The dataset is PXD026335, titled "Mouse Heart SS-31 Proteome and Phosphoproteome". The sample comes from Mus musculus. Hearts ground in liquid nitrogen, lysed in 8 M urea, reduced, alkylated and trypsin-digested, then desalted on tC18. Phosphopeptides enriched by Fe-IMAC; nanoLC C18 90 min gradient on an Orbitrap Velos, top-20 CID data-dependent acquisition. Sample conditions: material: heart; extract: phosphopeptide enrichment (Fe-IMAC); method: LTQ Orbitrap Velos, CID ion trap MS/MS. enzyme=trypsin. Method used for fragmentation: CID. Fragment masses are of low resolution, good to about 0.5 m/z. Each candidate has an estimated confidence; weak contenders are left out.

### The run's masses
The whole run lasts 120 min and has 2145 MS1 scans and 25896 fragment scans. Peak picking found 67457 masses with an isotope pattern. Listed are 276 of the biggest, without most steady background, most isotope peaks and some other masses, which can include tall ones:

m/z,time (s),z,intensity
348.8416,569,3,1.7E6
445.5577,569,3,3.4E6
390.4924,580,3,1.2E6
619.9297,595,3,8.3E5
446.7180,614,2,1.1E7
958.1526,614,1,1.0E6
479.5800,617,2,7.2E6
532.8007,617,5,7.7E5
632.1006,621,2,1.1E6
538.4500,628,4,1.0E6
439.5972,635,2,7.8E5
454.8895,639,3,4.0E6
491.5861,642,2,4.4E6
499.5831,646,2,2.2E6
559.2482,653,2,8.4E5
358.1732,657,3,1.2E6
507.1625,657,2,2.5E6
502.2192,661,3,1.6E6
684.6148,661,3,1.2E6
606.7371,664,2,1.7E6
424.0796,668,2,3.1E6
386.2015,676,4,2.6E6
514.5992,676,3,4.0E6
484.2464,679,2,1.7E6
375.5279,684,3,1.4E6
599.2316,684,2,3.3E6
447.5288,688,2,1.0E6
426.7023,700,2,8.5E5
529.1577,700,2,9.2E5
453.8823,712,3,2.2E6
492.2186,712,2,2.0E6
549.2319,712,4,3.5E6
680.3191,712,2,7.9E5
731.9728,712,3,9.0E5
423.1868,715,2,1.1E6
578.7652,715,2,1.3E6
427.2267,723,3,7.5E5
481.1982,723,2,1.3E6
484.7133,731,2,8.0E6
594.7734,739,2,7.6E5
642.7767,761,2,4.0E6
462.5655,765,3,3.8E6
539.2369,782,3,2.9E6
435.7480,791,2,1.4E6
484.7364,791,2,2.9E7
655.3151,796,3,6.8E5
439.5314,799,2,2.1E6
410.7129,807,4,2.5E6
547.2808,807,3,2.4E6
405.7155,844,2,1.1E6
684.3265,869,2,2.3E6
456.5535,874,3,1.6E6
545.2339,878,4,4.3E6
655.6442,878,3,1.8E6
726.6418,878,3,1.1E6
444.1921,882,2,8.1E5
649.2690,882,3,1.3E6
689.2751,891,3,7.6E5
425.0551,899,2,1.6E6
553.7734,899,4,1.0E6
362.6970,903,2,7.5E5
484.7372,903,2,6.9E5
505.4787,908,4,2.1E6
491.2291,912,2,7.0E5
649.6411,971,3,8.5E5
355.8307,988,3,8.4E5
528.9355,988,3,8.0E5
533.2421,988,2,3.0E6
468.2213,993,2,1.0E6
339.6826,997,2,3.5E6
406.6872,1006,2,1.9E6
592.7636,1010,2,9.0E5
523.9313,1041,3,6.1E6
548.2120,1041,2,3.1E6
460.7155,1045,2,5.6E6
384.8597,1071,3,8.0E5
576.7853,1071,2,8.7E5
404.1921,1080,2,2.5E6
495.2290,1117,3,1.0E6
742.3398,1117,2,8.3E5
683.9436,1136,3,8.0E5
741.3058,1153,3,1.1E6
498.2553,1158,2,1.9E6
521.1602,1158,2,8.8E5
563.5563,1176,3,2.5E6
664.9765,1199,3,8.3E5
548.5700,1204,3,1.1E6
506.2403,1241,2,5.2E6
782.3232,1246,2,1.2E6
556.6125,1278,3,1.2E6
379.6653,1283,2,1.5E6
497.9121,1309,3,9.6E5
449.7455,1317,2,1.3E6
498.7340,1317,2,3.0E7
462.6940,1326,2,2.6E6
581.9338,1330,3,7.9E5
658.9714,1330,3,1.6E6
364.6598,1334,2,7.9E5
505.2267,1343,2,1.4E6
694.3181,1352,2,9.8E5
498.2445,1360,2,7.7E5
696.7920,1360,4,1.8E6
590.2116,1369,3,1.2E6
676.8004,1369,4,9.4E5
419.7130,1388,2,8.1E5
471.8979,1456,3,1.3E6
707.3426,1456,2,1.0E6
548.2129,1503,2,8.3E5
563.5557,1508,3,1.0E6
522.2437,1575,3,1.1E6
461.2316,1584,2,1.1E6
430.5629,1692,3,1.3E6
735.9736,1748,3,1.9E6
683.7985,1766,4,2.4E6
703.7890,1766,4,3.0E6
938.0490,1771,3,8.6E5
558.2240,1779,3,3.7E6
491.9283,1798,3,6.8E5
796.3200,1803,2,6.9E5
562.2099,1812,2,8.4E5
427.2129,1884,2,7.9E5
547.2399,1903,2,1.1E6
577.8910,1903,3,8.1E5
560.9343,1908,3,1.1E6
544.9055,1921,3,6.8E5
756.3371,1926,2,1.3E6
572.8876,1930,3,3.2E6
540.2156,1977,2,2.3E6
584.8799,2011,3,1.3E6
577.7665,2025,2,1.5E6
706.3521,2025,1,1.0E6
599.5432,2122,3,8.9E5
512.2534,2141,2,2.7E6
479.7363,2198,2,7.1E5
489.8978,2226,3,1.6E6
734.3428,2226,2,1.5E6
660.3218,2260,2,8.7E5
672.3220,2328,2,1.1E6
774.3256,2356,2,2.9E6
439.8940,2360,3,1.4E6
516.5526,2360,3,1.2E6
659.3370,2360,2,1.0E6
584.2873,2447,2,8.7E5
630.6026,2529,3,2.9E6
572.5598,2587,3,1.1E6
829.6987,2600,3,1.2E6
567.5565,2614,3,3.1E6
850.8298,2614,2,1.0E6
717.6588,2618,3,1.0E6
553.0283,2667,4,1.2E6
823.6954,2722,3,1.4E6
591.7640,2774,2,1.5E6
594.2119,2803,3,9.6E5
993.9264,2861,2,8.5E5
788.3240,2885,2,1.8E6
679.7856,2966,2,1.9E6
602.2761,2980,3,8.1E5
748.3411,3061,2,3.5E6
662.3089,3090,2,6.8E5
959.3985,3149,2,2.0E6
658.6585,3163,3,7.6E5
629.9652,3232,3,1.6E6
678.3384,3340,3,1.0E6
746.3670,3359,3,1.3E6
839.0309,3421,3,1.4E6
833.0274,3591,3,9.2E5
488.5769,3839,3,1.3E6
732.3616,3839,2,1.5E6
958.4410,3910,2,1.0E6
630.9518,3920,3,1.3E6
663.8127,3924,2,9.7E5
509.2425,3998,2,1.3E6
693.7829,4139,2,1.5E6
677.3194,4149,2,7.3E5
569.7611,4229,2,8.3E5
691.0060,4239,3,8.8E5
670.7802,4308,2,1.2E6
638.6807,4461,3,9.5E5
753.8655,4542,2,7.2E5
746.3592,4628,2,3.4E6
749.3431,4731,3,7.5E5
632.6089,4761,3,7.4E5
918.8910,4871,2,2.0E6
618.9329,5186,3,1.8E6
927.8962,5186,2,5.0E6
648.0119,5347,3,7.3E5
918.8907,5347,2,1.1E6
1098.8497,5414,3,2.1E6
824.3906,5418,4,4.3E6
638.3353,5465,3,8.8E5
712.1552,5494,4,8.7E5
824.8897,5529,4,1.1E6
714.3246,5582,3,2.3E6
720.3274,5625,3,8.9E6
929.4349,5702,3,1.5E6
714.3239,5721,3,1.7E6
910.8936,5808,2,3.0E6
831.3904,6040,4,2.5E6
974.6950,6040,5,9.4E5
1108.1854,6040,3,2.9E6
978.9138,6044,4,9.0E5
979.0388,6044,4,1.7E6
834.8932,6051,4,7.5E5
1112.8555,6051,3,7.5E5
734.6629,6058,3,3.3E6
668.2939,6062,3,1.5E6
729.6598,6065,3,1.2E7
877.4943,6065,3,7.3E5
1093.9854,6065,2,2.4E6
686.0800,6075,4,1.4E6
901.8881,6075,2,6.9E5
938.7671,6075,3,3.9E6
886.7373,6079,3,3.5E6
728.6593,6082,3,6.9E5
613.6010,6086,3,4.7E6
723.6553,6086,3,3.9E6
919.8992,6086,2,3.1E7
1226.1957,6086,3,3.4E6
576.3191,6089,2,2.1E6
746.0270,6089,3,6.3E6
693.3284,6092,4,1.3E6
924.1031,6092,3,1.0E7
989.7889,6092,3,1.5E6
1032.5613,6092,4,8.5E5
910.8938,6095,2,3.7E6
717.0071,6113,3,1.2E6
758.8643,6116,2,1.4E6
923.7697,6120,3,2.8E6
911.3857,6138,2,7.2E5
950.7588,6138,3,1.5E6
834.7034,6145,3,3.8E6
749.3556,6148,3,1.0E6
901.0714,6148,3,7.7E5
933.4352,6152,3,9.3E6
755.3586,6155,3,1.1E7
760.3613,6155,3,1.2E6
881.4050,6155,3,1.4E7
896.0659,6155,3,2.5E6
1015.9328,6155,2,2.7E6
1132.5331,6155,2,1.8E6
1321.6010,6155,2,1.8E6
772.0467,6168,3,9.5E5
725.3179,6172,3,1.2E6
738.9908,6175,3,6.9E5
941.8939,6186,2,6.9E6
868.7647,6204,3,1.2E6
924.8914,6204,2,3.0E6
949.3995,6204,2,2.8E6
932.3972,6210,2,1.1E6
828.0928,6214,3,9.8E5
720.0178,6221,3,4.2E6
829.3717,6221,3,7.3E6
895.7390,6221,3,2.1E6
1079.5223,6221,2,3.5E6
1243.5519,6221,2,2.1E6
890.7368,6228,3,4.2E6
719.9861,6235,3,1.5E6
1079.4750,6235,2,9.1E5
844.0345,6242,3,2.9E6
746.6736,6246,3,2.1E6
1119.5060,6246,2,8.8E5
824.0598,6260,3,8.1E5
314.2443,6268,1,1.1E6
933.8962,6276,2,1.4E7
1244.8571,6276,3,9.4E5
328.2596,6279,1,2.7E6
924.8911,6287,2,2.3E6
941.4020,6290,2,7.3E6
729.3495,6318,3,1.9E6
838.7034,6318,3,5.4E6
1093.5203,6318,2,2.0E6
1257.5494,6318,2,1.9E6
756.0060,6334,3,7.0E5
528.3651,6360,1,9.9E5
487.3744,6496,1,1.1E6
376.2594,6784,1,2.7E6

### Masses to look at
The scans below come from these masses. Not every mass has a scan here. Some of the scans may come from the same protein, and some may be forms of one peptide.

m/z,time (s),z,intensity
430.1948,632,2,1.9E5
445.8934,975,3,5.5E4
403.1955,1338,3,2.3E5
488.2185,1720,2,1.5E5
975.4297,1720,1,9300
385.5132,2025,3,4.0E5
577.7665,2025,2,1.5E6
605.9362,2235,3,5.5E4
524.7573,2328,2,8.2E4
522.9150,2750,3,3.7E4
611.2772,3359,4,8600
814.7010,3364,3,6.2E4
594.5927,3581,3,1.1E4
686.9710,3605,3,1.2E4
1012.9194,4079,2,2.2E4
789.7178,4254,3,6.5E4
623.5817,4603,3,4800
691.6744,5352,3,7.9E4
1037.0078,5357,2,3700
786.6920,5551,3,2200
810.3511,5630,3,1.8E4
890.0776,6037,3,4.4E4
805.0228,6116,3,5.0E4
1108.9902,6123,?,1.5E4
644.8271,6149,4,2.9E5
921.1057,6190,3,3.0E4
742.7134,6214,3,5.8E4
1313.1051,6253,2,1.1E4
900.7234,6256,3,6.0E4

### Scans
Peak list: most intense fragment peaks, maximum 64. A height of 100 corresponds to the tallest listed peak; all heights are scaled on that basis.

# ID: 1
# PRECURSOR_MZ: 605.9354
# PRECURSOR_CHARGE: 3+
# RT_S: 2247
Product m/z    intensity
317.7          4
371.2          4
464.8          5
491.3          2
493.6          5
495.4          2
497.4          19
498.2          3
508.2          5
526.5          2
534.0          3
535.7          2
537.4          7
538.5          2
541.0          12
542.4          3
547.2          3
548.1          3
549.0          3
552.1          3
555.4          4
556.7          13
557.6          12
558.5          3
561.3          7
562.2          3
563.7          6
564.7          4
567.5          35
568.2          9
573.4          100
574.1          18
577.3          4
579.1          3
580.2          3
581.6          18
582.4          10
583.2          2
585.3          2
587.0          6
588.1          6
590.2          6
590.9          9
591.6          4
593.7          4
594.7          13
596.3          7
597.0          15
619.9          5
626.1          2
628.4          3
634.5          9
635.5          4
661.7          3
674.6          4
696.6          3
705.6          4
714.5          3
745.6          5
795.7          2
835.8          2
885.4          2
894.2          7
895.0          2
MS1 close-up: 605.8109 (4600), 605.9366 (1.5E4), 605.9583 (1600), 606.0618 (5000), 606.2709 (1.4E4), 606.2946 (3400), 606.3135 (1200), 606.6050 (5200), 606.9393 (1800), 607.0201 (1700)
Candidate: [-17.0265]-QQSPS[+79.9663]PIRHS[+79.9663]PSPVR [25%] or [-17.0265]-QQSPS[+79.9663]PIRHSPS[+79.9663]PVR [20%] or [-17.0265]-QQS[+79.9663]PSPIRHS[+79.9663]PSPVR [20%] or [-17.0265]-QQS[+79.9663]PSPIRHSPS[+79.9663]PVR [15%] or another sequence or form [20%]
Source protein: Titin (Ttn, A2ASS6), if the peptide is right
Ions assigned (first sequence):
ion	m/z
parent-H3PO4³⁺	573.4
y12³⁺	497.4
b5-NH3	574.1
b6-H3PO4	590.2
y5	555.4
y3	371.2

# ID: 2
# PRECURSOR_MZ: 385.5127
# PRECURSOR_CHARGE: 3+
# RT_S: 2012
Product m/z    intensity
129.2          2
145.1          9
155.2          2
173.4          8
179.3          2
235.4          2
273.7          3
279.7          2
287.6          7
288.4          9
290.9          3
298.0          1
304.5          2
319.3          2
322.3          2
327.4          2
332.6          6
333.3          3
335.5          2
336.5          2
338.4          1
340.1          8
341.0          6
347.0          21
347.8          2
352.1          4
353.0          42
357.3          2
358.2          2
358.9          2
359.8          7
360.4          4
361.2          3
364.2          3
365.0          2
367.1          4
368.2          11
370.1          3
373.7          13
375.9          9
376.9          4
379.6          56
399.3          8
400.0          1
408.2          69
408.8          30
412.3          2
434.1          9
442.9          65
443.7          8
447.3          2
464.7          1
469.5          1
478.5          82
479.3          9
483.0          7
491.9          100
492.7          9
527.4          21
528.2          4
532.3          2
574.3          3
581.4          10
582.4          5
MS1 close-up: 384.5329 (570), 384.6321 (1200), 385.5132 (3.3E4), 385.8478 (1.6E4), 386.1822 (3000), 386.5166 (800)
Candidate: TAS[+79.9663]PHFTVSK [99%]
Source protein: Titin (Ttn, A2ASS6)
Ions assigned:
ion	m/z
y8²⁺	491.9
y9-H3PO4²⁺	478.5
y7²⁺	408.2
y8-H3PO4²⁺	442.9
parent-H2O³⁺	379.6
parent-H3PO4³⁺	353.0
y9²⁺	527.4
y5	581.4
a2	145.1
y4	434.1
y7-H2O²⁺	399.3
b3	340.1
y6²⁺	359.8
b5²⁺	287.6
y5 isotope	582.4
b5	574.3
b6²⁺	361.2
y3	333.3

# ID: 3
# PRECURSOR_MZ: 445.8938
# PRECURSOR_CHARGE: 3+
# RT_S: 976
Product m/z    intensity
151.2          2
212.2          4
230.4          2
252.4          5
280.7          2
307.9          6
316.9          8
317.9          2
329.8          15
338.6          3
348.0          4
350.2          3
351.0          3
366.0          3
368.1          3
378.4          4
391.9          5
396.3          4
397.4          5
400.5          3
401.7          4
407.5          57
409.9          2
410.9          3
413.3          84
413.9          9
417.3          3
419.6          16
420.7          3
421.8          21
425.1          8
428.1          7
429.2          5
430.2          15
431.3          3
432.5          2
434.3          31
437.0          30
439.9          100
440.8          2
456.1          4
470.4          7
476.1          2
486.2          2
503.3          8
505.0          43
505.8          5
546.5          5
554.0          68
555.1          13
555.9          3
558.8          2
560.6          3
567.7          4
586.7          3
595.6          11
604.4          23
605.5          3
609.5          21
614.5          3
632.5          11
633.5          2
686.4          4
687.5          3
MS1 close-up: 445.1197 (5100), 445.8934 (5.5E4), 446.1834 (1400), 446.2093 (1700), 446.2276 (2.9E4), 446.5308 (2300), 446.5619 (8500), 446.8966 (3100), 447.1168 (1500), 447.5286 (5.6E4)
Candidate: KTPS[+79.9663]PIEAERK [98%]
Source protein: Titin (Ttn, A2ASS6)
Ions assigned:
ion	m/z
parent-H2O³⁺	439.9
parent-H3PO4³⁺	413.3
y9²⁺	554.0
y9-H3PO4²⁺ or y8²⁺	505.0
y10²⁺	604.4
y7²⁺	421.8
b10²⁺ or y10-H2O²⁺	595.6
y5	632.5
y4	503.3
y5²⁺	316.9
b10-H3PO4²⁺	546.5
b4-H3PO4	396.3
y5 isotope	633.5

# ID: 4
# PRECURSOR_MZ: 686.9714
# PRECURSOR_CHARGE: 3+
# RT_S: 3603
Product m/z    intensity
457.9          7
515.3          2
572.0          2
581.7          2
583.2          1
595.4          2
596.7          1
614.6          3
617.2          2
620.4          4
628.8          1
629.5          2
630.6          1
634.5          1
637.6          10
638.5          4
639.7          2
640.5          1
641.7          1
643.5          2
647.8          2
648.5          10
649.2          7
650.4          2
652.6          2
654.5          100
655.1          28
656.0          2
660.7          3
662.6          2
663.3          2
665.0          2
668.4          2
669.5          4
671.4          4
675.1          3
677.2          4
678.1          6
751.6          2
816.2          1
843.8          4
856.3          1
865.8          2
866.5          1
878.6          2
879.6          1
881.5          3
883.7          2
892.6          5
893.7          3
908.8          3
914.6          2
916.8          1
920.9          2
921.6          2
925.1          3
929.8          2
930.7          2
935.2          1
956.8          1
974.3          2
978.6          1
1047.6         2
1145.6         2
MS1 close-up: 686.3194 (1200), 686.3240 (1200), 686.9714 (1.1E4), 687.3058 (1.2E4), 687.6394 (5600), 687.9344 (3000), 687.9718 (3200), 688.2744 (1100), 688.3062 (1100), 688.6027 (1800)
Candidate: LSEYKS[+79.9663]ELDYMSKEEK [75%] or LSEY[+79.9663]KSELDYMSKEEK [10%] or LS[+79.9663]EYKSELDYMSKEEK [10%]
Source protein: Titin (Ttn, A2ASS6)
Ions assigned (first sequence):
ion	m/z
parent-H3PO4³⁺	654.5
b10²⁺	655.1

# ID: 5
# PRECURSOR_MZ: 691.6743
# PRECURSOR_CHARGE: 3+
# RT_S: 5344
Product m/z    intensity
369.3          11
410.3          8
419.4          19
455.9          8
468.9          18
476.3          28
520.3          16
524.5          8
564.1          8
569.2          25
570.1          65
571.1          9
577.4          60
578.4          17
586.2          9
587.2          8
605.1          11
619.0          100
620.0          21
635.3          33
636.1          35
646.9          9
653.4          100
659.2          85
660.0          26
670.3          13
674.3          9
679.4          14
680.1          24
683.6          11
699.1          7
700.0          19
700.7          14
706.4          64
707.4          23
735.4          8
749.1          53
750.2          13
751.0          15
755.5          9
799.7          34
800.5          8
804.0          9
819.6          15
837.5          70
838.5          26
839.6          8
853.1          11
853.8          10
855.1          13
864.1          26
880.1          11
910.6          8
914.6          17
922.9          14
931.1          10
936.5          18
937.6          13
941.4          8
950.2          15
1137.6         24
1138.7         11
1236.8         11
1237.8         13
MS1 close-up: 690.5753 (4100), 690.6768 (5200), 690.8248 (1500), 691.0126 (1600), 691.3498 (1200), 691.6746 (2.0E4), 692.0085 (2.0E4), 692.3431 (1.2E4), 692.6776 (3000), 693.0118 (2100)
Candidate: LVRPLYS[+79.9663]VEVMETETAR [99%]
Source protein: Titin (Ttn, A2ASS6)
Ions assigned:
ion	m/z
b10²⁺	619.0
parent-H3PO4³⁺	659.2
y7	837.5
b10-H3PO4²⁺	570.1
y6	706.4
y5	577.4
b12²⁺	749.1
b13²⁺	799.7
b11-H3PO4²⁺	635.3
y4	476.3
y7 isotope	838.5
b14²⁺	864.1
b9	1137.6
y6 isotope	707.4
y7²⁺	419.4
b12-H3PO4²⁺	700.0
y8²⁺	468.9
y8	936.5
y5 isotope	578.4
b15²⁺	914.6
b9-H3PO4²⁺	520.3
b16²⁺	950.2
y8 isotope	937.6
b14-H2O²⁺	855.1
y14²⁺	853.1
b10	1236.8
b3	369.3
y15²⁺	931.1
y14-H3PO4²⁺	804.0
y13-H3PO4²⁺	755.5
y7-H2O²⁺	410.3
b8-H3PO4	910.6
y12-H3PO4²⁺	699.1

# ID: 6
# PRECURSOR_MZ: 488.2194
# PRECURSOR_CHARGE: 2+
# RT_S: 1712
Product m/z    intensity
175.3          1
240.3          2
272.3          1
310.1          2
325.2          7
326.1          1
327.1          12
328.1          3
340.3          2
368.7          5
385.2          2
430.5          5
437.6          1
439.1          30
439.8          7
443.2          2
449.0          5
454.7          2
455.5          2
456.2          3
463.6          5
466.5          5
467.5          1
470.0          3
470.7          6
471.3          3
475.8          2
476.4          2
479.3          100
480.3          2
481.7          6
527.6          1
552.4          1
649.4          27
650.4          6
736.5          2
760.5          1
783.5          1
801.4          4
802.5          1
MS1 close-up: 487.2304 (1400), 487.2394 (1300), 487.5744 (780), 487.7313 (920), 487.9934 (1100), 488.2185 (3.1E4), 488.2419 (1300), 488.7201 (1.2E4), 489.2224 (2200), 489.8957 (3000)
Candidate: [-17.0265]-QQSPS[+79.9663]PIR [95%]
Source protein: Titin (Ttn, A2ASS6)
Ions assigned:
ion	m/z
parent-H2O²⁺	479.3
parent-H3PO4²⁺	439.1
y5	649.4
b3	327.1
y5²⁺	325.2
y5 isotope	650.4
y6²⁺	368.7
b7	801.4
y6	736.5
b3-NH3	310.1
y3	385.2
b7 isotope	802.5

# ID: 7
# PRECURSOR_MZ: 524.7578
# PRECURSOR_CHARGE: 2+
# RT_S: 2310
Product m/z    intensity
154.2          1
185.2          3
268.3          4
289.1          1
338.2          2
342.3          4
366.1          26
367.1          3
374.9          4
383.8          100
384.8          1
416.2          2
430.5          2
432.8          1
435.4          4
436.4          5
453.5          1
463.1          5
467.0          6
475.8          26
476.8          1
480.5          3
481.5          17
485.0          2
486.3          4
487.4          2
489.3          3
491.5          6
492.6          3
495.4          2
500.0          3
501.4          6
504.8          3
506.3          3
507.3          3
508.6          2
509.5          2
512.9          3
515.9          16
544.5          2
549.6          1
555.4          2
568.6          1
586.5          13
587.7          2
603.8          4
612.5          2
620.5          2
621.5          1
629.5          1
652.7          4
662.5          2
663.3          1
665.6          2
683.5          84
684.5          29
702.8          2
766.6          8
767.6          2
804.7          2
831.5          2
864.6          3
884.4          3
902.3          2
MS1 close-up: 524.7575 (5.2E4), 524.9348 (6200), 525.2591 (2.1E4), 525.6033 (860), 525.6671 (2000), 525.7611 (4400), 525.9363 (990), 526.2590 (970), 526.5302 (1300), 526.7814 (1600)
Candidate: SPT[+79.9663]PPSIAAK [95%]
Source protein: Titin (Ttn, A2ASS6)
Ions assigned:
ion	m/z
y8-H3PO4²⁺	383.8
y7	683.5
y7 isotope	684.5
b3	366.1
parent-H3PO4²⁺	475.8
y9²⁺	481.5
parent-H2O²⁺	515.9
y6	586.5
y8-H3PO4	766.6
b3-H3PO4	268.3
a4	435.4
y7²⁺	342.3
y8	864.6
b2	185.2
b3 isotope	367.1
y5	489.3
b9-H2O	884.4
y8-H3PO4 isotope	767.6
y6 isotope	587.7
b8	831.5
b7-H3PO4	662.5

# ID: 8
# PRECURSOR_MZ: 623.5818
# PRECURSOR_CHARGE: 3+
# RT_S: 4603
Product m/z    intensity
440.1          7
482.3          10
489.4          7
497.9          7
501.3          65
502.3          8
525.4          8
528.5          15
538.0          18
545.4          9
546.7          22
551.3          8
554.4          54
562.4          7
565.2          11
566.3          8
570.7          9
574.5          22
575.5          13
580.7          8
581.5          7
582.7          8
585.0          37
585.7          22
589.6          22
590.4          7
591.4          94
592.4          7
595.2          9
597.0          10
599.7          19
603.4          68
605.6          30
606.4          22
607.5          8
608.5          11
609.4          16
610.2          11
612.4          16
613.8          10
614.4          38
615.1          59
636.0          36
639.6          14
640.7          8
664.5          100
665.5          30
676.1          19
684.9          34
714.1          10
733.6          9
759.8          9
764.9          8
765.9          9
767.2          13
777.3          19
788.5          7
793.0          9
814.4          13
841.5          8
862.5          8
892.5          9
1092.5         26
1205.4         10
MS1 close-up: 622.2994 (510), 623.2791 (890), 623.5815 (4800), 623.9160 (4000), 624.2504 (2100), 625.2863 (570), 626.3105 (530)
Candidate: RT[+79.9663]PS[+79.9663]PDYDLYYYR [98%]
Source protein: Titin (Ttn, A2ASS6)
Ions assigned:
ion	m/z
y4	664.5
parent-H3PO4³⁺	591.4
b9²⁺	603.4
y3	501.3
b9-H3PO4²⁺	554.4
b10-H3PO4²⁺	636.0
b10²⁺	684.9
y4 isotope	665.5
b8	1092.5
b8²⁺	546.7
y5	777.3
b8-H2O²⁺	538.0
y7²⁺	528.5
b6	814.4
b9	1205.4
y6	892.5
y3 isotope	502.3
b7-H3PO4²⁺	440.1
b7²⁺	489.4
b8-H3PO4²⁺	497.9

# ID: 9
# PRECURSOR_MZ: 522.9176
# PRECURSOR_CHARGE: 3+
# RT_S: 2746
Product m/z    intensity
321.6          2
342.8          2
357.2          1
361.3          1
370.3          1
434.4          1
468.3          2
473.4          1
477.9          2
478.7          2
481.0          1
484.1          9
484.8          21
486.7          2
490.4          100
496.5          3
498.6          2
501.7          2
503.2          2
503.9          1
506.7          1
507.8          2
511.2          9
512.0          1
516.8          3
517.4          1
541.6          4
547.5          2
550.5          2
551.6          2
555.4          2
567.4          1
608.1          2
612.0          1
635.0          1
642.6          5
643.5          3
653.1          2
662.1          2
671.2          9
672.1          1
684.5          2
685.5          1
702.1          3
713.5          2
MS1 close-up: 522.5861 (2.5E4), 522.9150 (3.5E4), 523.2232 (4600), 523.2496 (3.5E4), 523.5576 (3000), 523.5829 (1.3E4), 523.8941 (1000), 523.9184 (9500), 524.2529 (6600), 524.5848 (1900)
Candidate: KGS[+79.9663]DQWTHISTVK [95%]
Source protein: Titin (Ttn, A2ASS6)
Ions assigned:
ion	m/z
parent-H3PO4³⁺	490.4
y12-H3PO4²⁺	671.2
b8²⁺	511.2
y11-H3PO4²⁺	642.6
y9²⁺	550.5
b8-H2O²⁺	501.7

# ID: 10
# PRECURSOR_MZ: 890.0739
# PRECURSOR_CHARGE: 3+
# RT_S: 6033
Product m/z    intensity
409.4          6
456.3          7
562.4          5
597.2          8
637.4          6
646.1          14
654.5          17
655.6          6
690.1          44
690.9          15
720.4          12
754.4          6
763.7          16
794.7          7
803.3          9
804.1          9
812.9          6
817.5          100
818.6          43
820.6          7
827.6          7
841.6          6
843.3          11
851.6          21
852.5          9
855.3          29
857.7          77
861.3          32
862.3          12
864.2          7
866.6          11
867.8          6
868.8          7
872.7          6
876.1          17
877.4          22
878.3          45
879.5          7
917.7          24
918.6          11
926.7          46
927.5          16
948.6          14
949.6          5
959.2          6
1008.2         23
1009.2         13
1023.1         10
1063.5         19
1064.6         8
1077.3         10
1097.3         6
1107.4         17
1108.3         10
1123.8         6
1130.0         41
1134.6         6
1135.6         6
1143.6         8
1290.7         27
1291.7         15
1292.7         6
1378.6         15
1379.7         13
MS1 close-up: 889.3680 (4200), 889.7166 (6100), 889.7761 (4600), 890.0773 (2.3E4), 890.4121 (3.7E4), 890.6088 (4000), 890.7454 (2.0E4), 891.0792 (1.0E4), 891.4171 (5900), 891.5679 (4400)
Candidate: VRAEPTPS[+79.9663]PQFPFADMPPPDTYK [90%] or VRAEPT[+79.9663]PSPQFPFADMPPPDTYK [5%]
Source protein: Titin (Ttn, A2ASS6)
Ions assigned (first sequence):
ion	m/z
y7	817.5
parent-H3PO4³⁺	857.7
b16²⁺	926.7
y12²⁺	690.1
y7 isotope	818.6
b15²⁺	861.3
b11	1290.7
y17²⁺	1008.2
b16-H3PO4²⁺	877.4
y9	1063.5
y19²⁺	1107.4
b6	654.5
y15²⁺	876.1
y13²⁺	763.7
b11 isotope	1291.7
y12	1378.6
y8	948.6
b11²⁺	646.1
y12 isotope	1379.7
y6	720.4
b19-H3PO4²⁺	1023.1
b14²⁺	803.3
b10	1143.6
b11-H3PO4²⁺	597.2
y9 isotope	1064.6
y14²⁺	827.6
b4	456.3
b8-H3PO4	820.6
y10	1134.6
y17-H3PO4²⁺	959.2
y7²⁺	409.4
b6 isotope	655.6
y8 isotope	949.6

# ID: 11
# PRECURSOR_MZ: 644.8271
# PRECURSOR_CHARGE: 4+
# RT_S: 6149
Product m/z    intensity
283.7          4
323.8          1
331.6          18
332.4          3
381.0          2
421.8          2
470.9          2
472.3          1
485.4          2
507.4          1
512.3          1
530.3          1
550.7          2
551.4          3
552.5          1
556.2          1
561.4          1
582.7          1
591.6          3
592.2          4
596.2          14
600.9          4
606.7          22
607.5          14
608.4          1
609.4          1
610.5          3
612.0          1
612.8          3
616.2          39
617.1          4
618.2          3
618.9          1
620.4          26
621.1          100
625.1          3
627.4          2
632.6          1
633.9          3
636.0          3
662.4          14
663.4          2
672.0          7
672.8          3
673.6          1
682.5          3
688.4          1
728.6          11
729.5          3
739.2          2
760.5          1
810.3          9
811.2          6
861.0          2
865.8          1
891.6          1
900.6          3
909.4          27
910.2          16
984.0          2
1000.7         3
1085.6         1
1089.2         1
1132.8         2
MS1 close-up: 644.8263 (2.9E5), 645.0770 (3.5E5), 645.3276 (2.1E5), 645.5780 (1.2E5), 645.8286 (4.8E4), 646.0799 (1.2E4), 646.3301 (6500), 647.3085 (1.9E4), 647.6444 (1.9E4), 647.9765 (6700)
Candidate: RRS[+79.9663]LS[+79.9663]PTYIELMRPVSELIR [90%] or RRSLS[+79.9663]PT[+79.9663]YIELMRPVSELIR [5%]
Source protein: Titin (Ttn, A2ASS6)
Ions assigned (first sequence):
ion	m/z
y15²⁺	909.4
parent-H3PO4⁴⁺	620.4
b5-H3PO4²⁺	331.6
b5-H3PO4 or y16³⁺	662.4
y12²⁺	728.6
y13²⁺	810.3
y11²⁺	672.0
b10²⁺	682.5

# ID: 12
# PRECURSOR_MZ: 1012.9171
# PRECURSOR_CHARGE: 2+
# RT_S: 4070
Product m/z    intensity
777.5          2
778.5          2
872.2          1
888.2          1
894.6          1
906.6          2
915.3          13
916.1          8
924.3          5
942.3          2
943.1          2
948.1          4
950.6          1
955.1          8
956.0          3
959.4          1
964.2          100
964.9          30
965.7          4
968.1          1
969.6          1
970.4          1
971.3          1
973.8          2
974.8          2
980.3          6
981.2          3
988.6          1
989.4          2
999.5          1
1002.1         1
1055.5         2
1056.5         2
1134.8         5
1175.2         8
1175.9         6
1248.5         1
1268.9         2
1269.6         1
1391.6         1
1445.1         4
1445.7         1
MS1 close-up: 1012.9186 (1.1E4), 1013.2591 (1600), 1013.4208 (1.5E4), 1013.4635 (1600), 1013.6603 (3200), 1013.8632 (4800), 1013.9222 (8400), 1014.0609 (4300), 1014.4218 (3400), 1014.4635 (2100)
Candidate: RRT[+79.9663]PS[+79.9663]PDYDLYYYR [60%] or another sequence or form [40%]
Source protein: Titin (Ttn, A2ASS6), if the peptide is right
Ions assigned:
ion	m/z
parent-H3PO4²⁺	964.2
y5	777.5
y7	1055.5
a7	942.3
y5 isotope	778.5

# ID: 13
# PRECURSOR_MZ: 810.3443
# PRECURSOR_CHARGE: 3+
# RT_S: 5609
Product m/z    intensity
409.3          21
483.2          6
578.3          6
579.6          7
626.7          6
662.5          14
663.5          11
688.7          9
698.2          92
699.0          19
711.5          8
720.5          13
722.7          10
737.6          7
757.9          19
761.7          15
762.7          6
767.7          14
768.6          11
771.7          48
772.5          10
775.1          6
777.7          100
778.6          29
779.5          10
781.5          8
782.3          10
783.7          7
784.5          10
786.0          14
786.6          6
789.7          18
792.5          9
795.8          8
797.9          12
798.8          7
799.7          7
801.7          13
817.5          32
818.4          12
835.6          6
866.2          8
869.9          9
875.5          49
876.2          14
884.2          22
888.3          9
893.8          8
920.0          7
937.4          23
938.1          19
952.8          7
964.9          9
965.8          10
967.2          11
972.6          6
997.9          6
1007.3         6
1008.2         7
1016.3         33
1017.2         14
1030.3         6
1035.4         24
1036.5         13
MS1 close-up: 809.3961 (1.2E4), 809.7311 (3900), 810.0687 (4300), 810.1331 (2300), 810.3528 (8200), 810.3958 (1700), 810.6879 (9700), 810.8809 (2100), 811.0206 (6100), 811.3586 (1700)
Compared with scan 10, the neutral mass is about 239.19 Da lighter. Recurring here: scan 10's y6, y7 and y7²⁺.
Candidate: AEPTPS[+79.9663]PQFPFADM[+15.9949]PPPDTYK [55%] or AEPT[+79.9663]PSPQFPFADM[+15.9949]PPPDTYK [20%] or another sequence or form [25%]
Source protein: Titin (Ttn, A2ASS6), if the peptide is right
Ions assigned (first sequence):
ion	m/z
parent-H3PO4³⁺	777.7
y12²⁺	698.2
y13²⁺	771.7
y17²⁺	1016.3
y7	817.5
b9	1035.4
y15²⁺	884.2
y7²⁺	409.3
b14-H3PO4²⁺	757.9
b7-H3PO4	662.5
b9 isotope	1036.5
y6	720.5
y7 isotope	818.4
b8	888.3
y14²⁺	835.6

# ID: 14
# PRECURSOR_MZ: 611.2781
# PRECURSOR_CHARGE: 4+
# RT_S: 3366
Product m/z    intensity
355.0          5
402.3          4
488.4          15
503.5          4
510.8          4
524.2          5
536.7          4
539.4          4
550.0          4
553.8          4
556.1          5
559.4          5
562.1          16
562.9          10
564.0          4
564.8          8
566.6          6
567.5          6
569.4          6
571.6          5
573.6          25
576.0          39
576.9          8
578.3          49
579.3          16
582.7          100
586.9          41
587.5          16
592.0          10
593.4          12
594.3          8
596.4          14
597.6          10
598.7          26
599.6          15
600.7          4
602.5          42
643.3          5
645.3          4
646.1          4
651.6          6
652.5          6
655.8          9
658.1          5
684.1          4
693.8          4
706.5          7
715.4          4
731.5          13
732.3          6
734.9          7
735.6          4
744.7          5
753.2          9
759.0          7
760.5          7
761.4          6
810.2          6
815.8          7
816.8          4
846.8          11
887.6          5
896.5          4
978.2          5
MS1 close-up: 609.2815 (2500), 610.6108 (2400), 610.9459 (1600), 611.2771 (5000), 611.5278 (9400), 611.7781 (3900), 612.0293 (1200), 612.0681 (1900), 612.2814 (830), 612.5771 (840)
Candidate: YS[+79.9663]TYHVPTKEETSTSYAELR [30%] or YSTY[+79.9663]HVPTKEETSTSYAELR [15%] or Y[+79.9663]STYHVPTKEETSTSYAELR [10%] or YST[+79.9663]YHVPTKEETSTSYAELR [10%] or another sequence or form [35%]
Source protein: Titin (Ttn, A2ASS6), if the peptide is right
Ions assigned (first sequence):
ion	m/z
parent-H3PO4⁴⁺	586.9
y4	488.4

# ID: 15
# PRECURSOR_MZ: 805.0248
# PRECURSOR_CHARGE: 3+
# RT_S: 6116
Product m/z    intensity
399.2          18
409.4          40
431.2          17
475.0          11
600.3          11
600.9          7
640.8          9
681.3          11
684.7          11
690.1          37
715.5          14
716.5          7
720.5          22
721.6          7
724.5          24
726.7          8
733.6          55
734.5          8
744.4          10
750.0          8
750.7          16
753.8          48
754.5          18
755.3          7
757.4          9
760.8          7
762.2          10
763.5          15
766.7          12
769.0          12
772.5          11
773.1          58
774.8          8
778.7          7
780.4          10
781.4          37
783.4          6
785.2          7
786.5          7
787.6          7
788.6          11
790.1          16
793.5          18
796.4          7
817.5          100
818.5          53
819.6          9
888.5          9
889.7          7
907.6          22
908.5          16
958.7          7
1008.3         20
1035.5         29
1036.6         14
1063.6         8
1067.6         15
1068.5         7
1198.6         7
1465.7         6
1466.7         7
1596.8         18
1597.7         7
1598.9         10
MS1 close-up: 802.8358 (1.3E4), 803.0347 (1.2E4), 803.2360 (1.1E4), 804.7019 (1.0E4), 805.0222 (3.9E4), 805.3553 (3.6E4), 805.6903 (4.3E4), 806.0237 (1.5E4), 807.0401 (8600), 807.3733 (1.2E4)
Compared with scan 10, the neutral mass is about 255.15 Da lighter. Recurring here: that scan's y6, y7, y7²⁺, y9, y12²⁺, y13²⁺ and y17²⁺. Moved by the same mass, divided by the ion's charge: that scan's b6 to 399.2 (b4 here), b10 to 888.5 (b8 here), b11 to 1035.5 (b9 here), b15²⁺ to 733.6 (b13²⁺ here).
Candidate: AEPTPS[+79.9663]PQFPFADMPPPDTYK [85%] or another sequence or form [15%]
Source protein: Titin (Ttn, A2ASS6)
Ions assigned:
ion	m/z
y7	817.5
b13²⁺	733.6
y7 isotope	818.5
y7²⁺	409.4
y12²⁺	690.1
b9	1035.5
b13-H2O²⁺	724.5
y6	720.5
y17²⁺	1008.3
b14	1596.8
y13-H2O²⁺	754.5
b4	399.2
b14-H2O²⁺	790.1
y13²⁺	763.5
b9 isotope	1036.6
y8²⁺	475.0
b13-H3PO4²⁺	684.7
parent-H3PO4³⁺	772.5
b8	888.5
b14-H3PO4²⁺	750.0
y9	1063.6
b13 isotope	1466.7
y6 isotope	721.6
b14 isotope	1597.7
b13	1465.7

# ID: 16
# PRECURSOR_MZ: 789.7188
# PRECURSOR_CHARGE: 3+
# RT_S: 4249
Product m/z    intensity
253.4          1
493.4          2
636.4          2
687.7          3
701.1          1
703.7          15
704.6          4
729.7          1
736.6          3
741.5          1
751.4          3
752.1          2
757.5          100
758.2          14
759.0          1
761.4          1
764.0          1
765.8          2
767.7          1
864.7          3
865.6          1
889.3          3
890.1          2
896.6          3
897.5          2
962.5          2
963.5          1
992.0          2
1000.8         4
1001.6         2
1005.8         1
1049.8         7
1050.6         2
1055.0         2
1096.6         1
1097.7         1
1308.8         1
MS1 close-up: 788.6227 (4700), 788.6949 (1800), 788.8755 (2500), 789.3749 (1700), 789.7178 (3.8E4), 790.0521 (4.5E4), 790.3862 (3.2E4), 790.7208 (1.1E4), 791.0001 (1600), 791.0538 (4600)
Candidate: LRPGS[+79.9663]GGEKPPDEAPFTYQLK [99%]
Source protein: Titin (Ttn, A2ASS6)
Ions assigned:
ion	m/z
parent-H3PO4³⁺	757.5
y12²⁺ or b19³⁺	703.7
y13-H2O²⁺	758.2
y19²⁺	1049.8
b9-H3PO4	864.7
b14-H3PO4²⁺	687.7
y7	896.6
y16²⁺	889.3
b12²⁺	636.4
b9	962.5
y7 isotope	897.5
b9-H3PO4 isotope	865.6
b9 isotope	963.5

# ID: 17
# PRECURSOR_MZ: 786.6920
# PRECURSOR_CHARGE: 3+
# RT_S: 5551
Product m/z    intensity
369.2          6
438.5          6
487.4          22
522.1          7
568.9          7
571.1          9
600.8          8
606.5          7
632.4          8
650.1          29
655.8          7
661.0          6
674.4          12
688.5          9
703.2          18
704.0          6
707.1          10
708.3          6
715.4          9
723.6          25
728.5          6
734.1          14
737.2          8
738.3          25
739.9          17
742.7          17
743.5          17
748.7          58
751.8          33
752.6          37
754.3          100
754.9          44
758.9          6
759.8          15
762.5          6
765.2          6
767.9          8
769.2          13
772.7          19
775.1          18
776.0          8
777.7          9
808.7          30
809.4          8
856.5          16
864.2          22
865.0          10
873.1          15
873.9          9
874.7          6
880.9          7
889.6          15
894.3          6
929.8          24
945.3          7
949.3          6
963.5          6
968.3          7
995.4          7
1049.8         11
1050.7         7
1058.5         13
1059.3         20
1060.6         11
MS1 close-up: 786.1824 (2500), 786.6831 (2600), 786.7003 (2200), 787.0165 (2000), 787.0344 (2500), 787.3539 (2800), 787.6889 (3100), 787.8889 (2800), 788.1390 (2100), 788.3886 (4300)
Candidate: LEEELELGFSAS[+79.9663]PPSRS[+79.9663]PPR [65%] or LEEELELGFSAS[+79.9663]PPS[+79.9663]RSPPR [20%] or another sequence or form [15%]
Source protein: Titin (Ttn, A2ASS6)
Ions assigned (first sequence):
ion	m/z
parent-H3PO4³⁺	754.3
y13²⁺	751.8
y14²⁺	808.7
y11²⁺	650.1
y12²⁺	723.6
y16²⁺	929.8
y8²⁺	487.4
b7	856.5
y15²⁺	873.1
y18²⁺	1058.5
y5-H2O or y12-H3PO4²⁺	674.4
b9	1060.6
y10²⁺	606.5
y3	369.2

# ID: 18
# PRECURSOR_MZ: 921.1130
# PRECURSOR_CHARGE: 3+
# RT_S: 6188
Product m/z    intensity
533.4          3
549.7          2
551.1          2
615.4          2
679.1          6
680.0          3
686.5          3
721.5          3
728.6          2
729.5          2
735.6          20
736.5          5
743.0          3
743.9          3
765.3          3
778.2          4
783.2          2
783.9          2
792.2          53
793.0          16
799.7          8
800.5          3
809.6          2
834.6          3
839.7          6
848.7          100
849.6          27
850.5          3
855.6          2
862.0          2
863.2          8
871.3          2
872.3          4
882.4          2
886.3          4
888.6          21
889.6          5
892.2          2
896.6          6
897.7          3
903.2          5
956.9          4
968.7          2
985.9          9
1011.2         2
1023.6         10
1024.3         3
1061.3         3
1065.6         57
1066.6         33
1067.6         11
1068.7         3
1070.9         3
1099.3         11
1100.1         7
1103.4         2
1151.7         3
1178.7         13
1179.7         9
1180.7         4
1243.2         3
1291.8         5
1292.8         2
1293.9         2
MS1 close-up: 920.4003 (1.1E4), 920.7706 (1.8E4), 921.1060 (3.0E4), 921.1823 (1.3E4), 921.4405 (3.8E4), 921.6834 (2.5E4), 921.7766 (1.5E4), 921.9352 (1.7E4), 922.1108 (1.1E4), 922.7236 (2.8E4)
Candidate: RRS[+79.9663]LGDMSDEELLLPIDDYLAMK via the M+1 peak [60%] or RRSLGDMS[+79.9663]DEELLLPIDDYLAMK via the M+1 peak [35%]
Source protein: Titin (Ttn, A2ASS6)
Ions assigned (first sequence):
ion	m/z
b14²⁺	848.7
y9	1065.6
b13²⁺	792.2
y9 isotope	1066.6
b12²⁺	735.6
y10	1178.7
y10 isotope	1179.7
b14-H3PO4²⁺	799.7
b7	896.6
b11²⁺	679.1
y11	1291.8
b7 isotope	897.7
b12-H3PO4²⁺	686.5
b13-H3PO4²⁺	743.0
b6	765.3
y7	855.6
y8	968.7
y11 isotope	1292.8

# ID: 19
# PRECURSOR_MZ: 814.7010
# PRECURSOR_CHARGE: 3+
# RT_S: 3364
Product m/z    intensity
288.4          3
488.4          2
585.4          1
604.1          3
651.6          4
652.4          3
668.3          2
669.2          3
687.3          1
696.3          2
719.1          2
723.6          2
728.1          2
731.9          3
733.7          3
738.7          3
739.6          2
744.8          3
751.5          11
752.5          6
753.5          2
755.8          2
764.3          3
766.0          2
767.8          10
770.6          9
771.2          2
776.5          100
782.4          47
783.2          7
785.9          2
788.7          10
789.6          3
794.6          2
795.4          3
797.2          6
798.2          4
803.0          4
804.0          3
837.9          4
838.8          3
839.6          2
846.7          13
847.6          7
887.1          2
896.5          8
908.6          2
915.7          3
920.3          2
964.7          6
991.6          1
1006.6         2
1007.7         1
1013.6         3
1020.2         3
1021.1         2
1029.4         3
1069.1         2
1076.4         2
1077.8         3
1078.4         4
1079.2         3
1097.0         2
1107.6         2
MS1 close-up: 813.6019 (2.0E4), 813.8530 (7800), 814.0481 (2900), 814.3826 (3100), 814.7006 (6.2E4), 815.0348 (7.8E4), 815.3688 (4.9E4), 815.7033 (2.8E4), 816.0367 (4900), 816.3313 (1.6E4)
Candidate: YSTYHVPTKEETS[+79.9663]TSYAELR [85%] or YSTYHVPTKEET[+79.9663]STSYAELR [5%]
Source protein: Titin (Ttn, A2ASS6)
Ions assigned (first sequence):
ion	m/z
parent-H3PO4³⁺	782.4
y14²⁺	846.7
b6	751.5
b6 isotope	752.5
y5	651.6
y16-H3PO4²⁺	915.7
b10²⁺	604.1
b18-H3PO4²⁺	1029.4
b17²⁺	1013.6
b9	1077.8
y2	288.4
y4	488.4
y9	1107.6
y8	1006.6
y8-H3PO4	908.6
y8 isotope	1007.7

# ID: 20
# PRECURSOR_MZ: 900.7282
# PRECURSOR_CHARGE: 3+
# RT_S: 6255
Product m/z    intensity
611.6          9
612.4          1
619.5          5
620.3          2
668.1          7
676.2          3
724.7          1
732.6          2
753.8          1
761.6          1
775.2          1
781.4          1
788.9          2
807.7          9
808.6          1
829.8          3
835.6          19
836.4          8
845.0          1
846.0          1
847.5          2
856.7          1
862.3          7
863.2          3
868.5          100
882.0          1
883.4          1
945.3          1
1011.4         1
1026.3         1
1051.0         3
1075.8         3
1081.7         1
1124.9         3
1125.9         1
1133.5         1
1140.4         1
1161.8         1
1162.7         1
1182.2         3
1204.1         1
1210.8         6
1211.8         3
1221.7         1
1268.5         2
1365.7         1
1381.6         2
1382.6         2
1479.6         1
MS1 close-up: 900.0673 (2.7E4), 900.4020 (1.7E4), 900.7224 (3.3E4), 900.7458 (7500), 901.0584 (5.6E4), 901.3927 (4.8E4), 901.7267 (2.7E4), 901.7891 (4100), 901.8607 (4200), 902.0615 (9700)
Candidate: S[+79.9663]LGDM[+15.9949]S[+79.9663]DEELLLPIDDYLAMKR [98%]
Source protein: Titin (Ttn, A2ASS6)
Ions assigned:
ion	m/z
parent-H3PO4³⁺	868.5
y10²⁺	611.6
y20³⁺	807.7
b14-H2O²⁺ or y14-H2O²⁺	836.4
y11²⁺	668.1
y20²⁺	1210.8
y18-H3PO4²⁺	1075.8
y17²⁺	1051.0
y19²⁺	1182.2
b13²⁺	788.9
b11-H3PO4	1268.5
b12-H3PO4	1381.6

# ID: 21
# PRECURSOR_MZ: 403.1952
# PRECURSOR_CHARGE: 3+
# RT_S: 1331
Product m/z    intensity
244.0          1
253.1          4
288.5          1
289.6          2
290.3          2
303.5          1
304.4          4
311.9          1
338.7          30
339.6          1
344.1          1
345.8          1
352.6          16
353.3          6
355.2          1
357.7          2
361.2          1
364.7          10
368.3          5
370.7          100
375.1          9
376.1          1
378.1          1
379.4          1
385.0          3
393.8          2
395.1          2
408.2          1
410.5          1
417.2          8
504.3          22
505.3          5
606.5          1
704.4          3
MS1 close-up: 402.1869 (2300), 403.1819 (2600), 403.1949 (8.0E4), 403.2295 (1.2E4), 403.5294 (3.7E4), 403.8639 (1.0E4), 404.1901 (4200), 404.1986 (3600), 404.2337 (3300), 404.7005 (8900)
Candidate: KTPS[+79.9663]PIEAER [60%] or KT[+79.9663]PSPIEAER [30%]
Source protein: Titin (Ttn, A2ASS6)
Ions assigned (first sequence):
ion	m/z
parent-H3PO4³⁺	370.7
y4	504.3
b6²⁺	352.6
y3	375.1
b7²⁺	417.2
y4 isotope	505.3
b7-H3PO4²⁺	368.3
b6	704.4
y3 isotope	376.1

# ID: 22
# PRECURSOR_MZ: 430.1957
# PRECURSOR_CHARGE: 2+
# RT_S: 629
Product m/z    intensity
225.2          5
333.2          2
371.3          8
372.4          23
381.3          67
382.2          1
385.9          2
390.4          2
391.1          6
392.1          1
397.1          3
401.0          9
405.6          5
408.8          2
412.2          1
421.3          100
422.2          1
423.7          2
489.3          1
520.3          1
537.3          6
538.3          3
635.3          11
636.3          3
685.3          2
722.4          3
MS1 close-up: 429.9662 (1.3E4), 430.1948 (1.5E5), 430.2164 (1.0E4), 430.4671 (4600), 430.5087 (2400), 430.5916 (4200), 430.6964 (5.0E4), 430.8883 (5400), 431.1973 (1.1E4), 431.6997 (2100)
Candidate: HSPS[+79.9663]PVR [98%]
Source protein: Titin (Ttn, A2ASS6)
Ions assigned:
ion	m/z
parent-H2O²⁺	421.3
parent-H3PO4²⁺	381.3
y5	635.3
y3	371.3
y5-H3PO4	537.3
b4-H3PO4	391.1
b2	225.2
y6	722.4
y5 isotope	636.3
b4-H3PO4 isotope	392.1

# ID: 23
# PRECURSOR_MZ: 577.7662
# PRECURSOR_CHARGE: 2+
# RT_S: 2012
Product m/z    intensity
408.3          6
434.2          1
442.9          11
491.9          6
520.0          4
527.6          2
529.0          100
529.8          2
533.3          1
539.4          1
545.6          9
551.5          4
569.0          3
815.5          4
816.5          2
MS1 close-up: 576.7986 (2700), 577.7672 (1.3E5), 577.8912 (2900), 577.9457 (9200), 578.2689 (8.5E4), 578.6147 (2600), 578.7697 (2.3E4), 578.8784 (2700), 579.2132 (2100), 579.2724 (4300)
Same neutral mass as scan 2, in a different charge state and at about the same time. Recurring here: that scan's y4, y7²⁺ and y8²⁺.
Candidate: TAS[+79.9663]PHFTVSK [90%]
Source protein: Titin (Ttn, A2ASS6)
Ions assigned:
ion	m/z
parent-H3PO4²⁺	529.0
y8-H3PO4²⁺	442.9
y7²⁺	408.3
y8²⁺	491.9
y7	815.5
parent-H2O²⁺	569.0
y7 isotope	816.5
y4	434.2

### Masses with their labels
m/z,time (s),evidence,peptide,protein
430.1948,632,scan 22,HSPS[+79.9663]PVR,Ttn
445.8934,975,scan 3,KTPS[+79.9663]PIEAERK,Ttn
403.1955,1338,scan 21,KTPS[+79.9663]PIEAER (site uncertain),Ttn
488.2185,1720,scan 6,[-17.0265]-QQSPS[+79.9663]PIR,Ttn
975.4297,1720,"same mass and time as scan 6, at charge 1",[-17.0265]-QQSPS[+79.9663]PIR,Ttn
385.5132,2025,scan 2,TAS[+79.9663]PHFTVSK,Ttn
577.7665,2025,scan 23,TAS[+79.9663]PHFTVSK,Ttn
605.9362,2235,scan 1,[-17.0265]-QQSPS[+79.9663]PIRHS[+79.9663]PSPVR (only a guess),"Ttn, if the peptide is right"
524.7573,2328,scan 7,SPT[+79.9663]PPSIAAK,Ttn
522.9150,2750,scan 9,KGS[+79.9663]DQWTHISTVK,Ttn
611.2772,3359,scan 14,YS[+79.9663]TYHVPTKEETSTSYAELR (only a guess),"Ttn, if the peptide is right"
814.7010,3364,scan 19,YSTYHVPTKEETS[+79.9663]TSYAELR (site uncertain),Ttn
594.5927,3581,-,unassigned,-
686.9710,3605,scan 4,LSEYKS[+79.9663]ELDYMSKEEK (site uncertain),Ttn
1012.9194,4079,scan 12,RRT[+79.9663]PS[+79.9663]PDYDLYYYR (uncertain),"Ttn, if the peptide is right"
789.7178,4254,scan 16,LRPGS[+79.9663]GGEKPPDEAPFTYQLK,Ttn
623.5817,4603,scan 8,RT[+79.9663]PS[+79.9663]PDYDLYYYR,Ttn
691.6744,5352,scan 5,LVRPLYS[+79.9663]VEVMETETAR,Ttn
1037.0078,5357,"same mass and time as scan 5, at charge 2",LVRPLYS[+79.9663]VEVMETETAR,Ttn
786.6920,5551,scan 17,LEEELELGFSAS[+79.9663]PPSRS[+79.9663]PPR (site uncertain),Ttn
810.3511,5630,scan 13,AEPTPS[+79.9663]PQFPFADM[+15.9949]PPPDTYK (uncertain),"Ttn, if the peptide is right"
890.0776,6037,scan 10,VRAEPTPS[+79.9663]PQFPFADMPPPDTYK (site uncertain),Ttn
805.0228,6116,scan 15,AEPTPS[+79.9663]PQFPFADMPPPDTYK,Ttn
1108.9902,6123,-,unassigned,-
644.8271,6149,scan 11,RRS[+79.9663]LS[+79.9663]PTYIELMRPVSELIR (site uncertain),Ttn
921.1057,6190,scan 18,RRS[+79.9663]LGDMSDEELLLPIDDYLAMK via the M+1 peak (site uncertain),Ttn
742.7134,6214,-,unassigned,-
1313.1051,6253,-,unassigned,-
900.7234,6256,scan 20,S[+79.9663]LGDM[+15.9949]S[+79.9663]DEELLLPIDDYLAMKR,Ttn

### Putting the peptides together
- Scans 2, 3, 4, 5, 6, 7, 8, 9, 10, 11, 15, 16, 17, 18, 19, 20, 21, 22 and 23: 18 peptides of Titin (Ttn, A2ASS6). These scans cover residues 264-273, 279-293, 812-821, 872-894, 12868-12878, 12880-12900, 13898-13914, 22795-22807, 33858-33870, 33873-33896, 33904-33923, 33949-33968, 34004-34019 and 34061-34080 of its 35213 residues. Scans 1, 12, 13 and 14 may belong here too.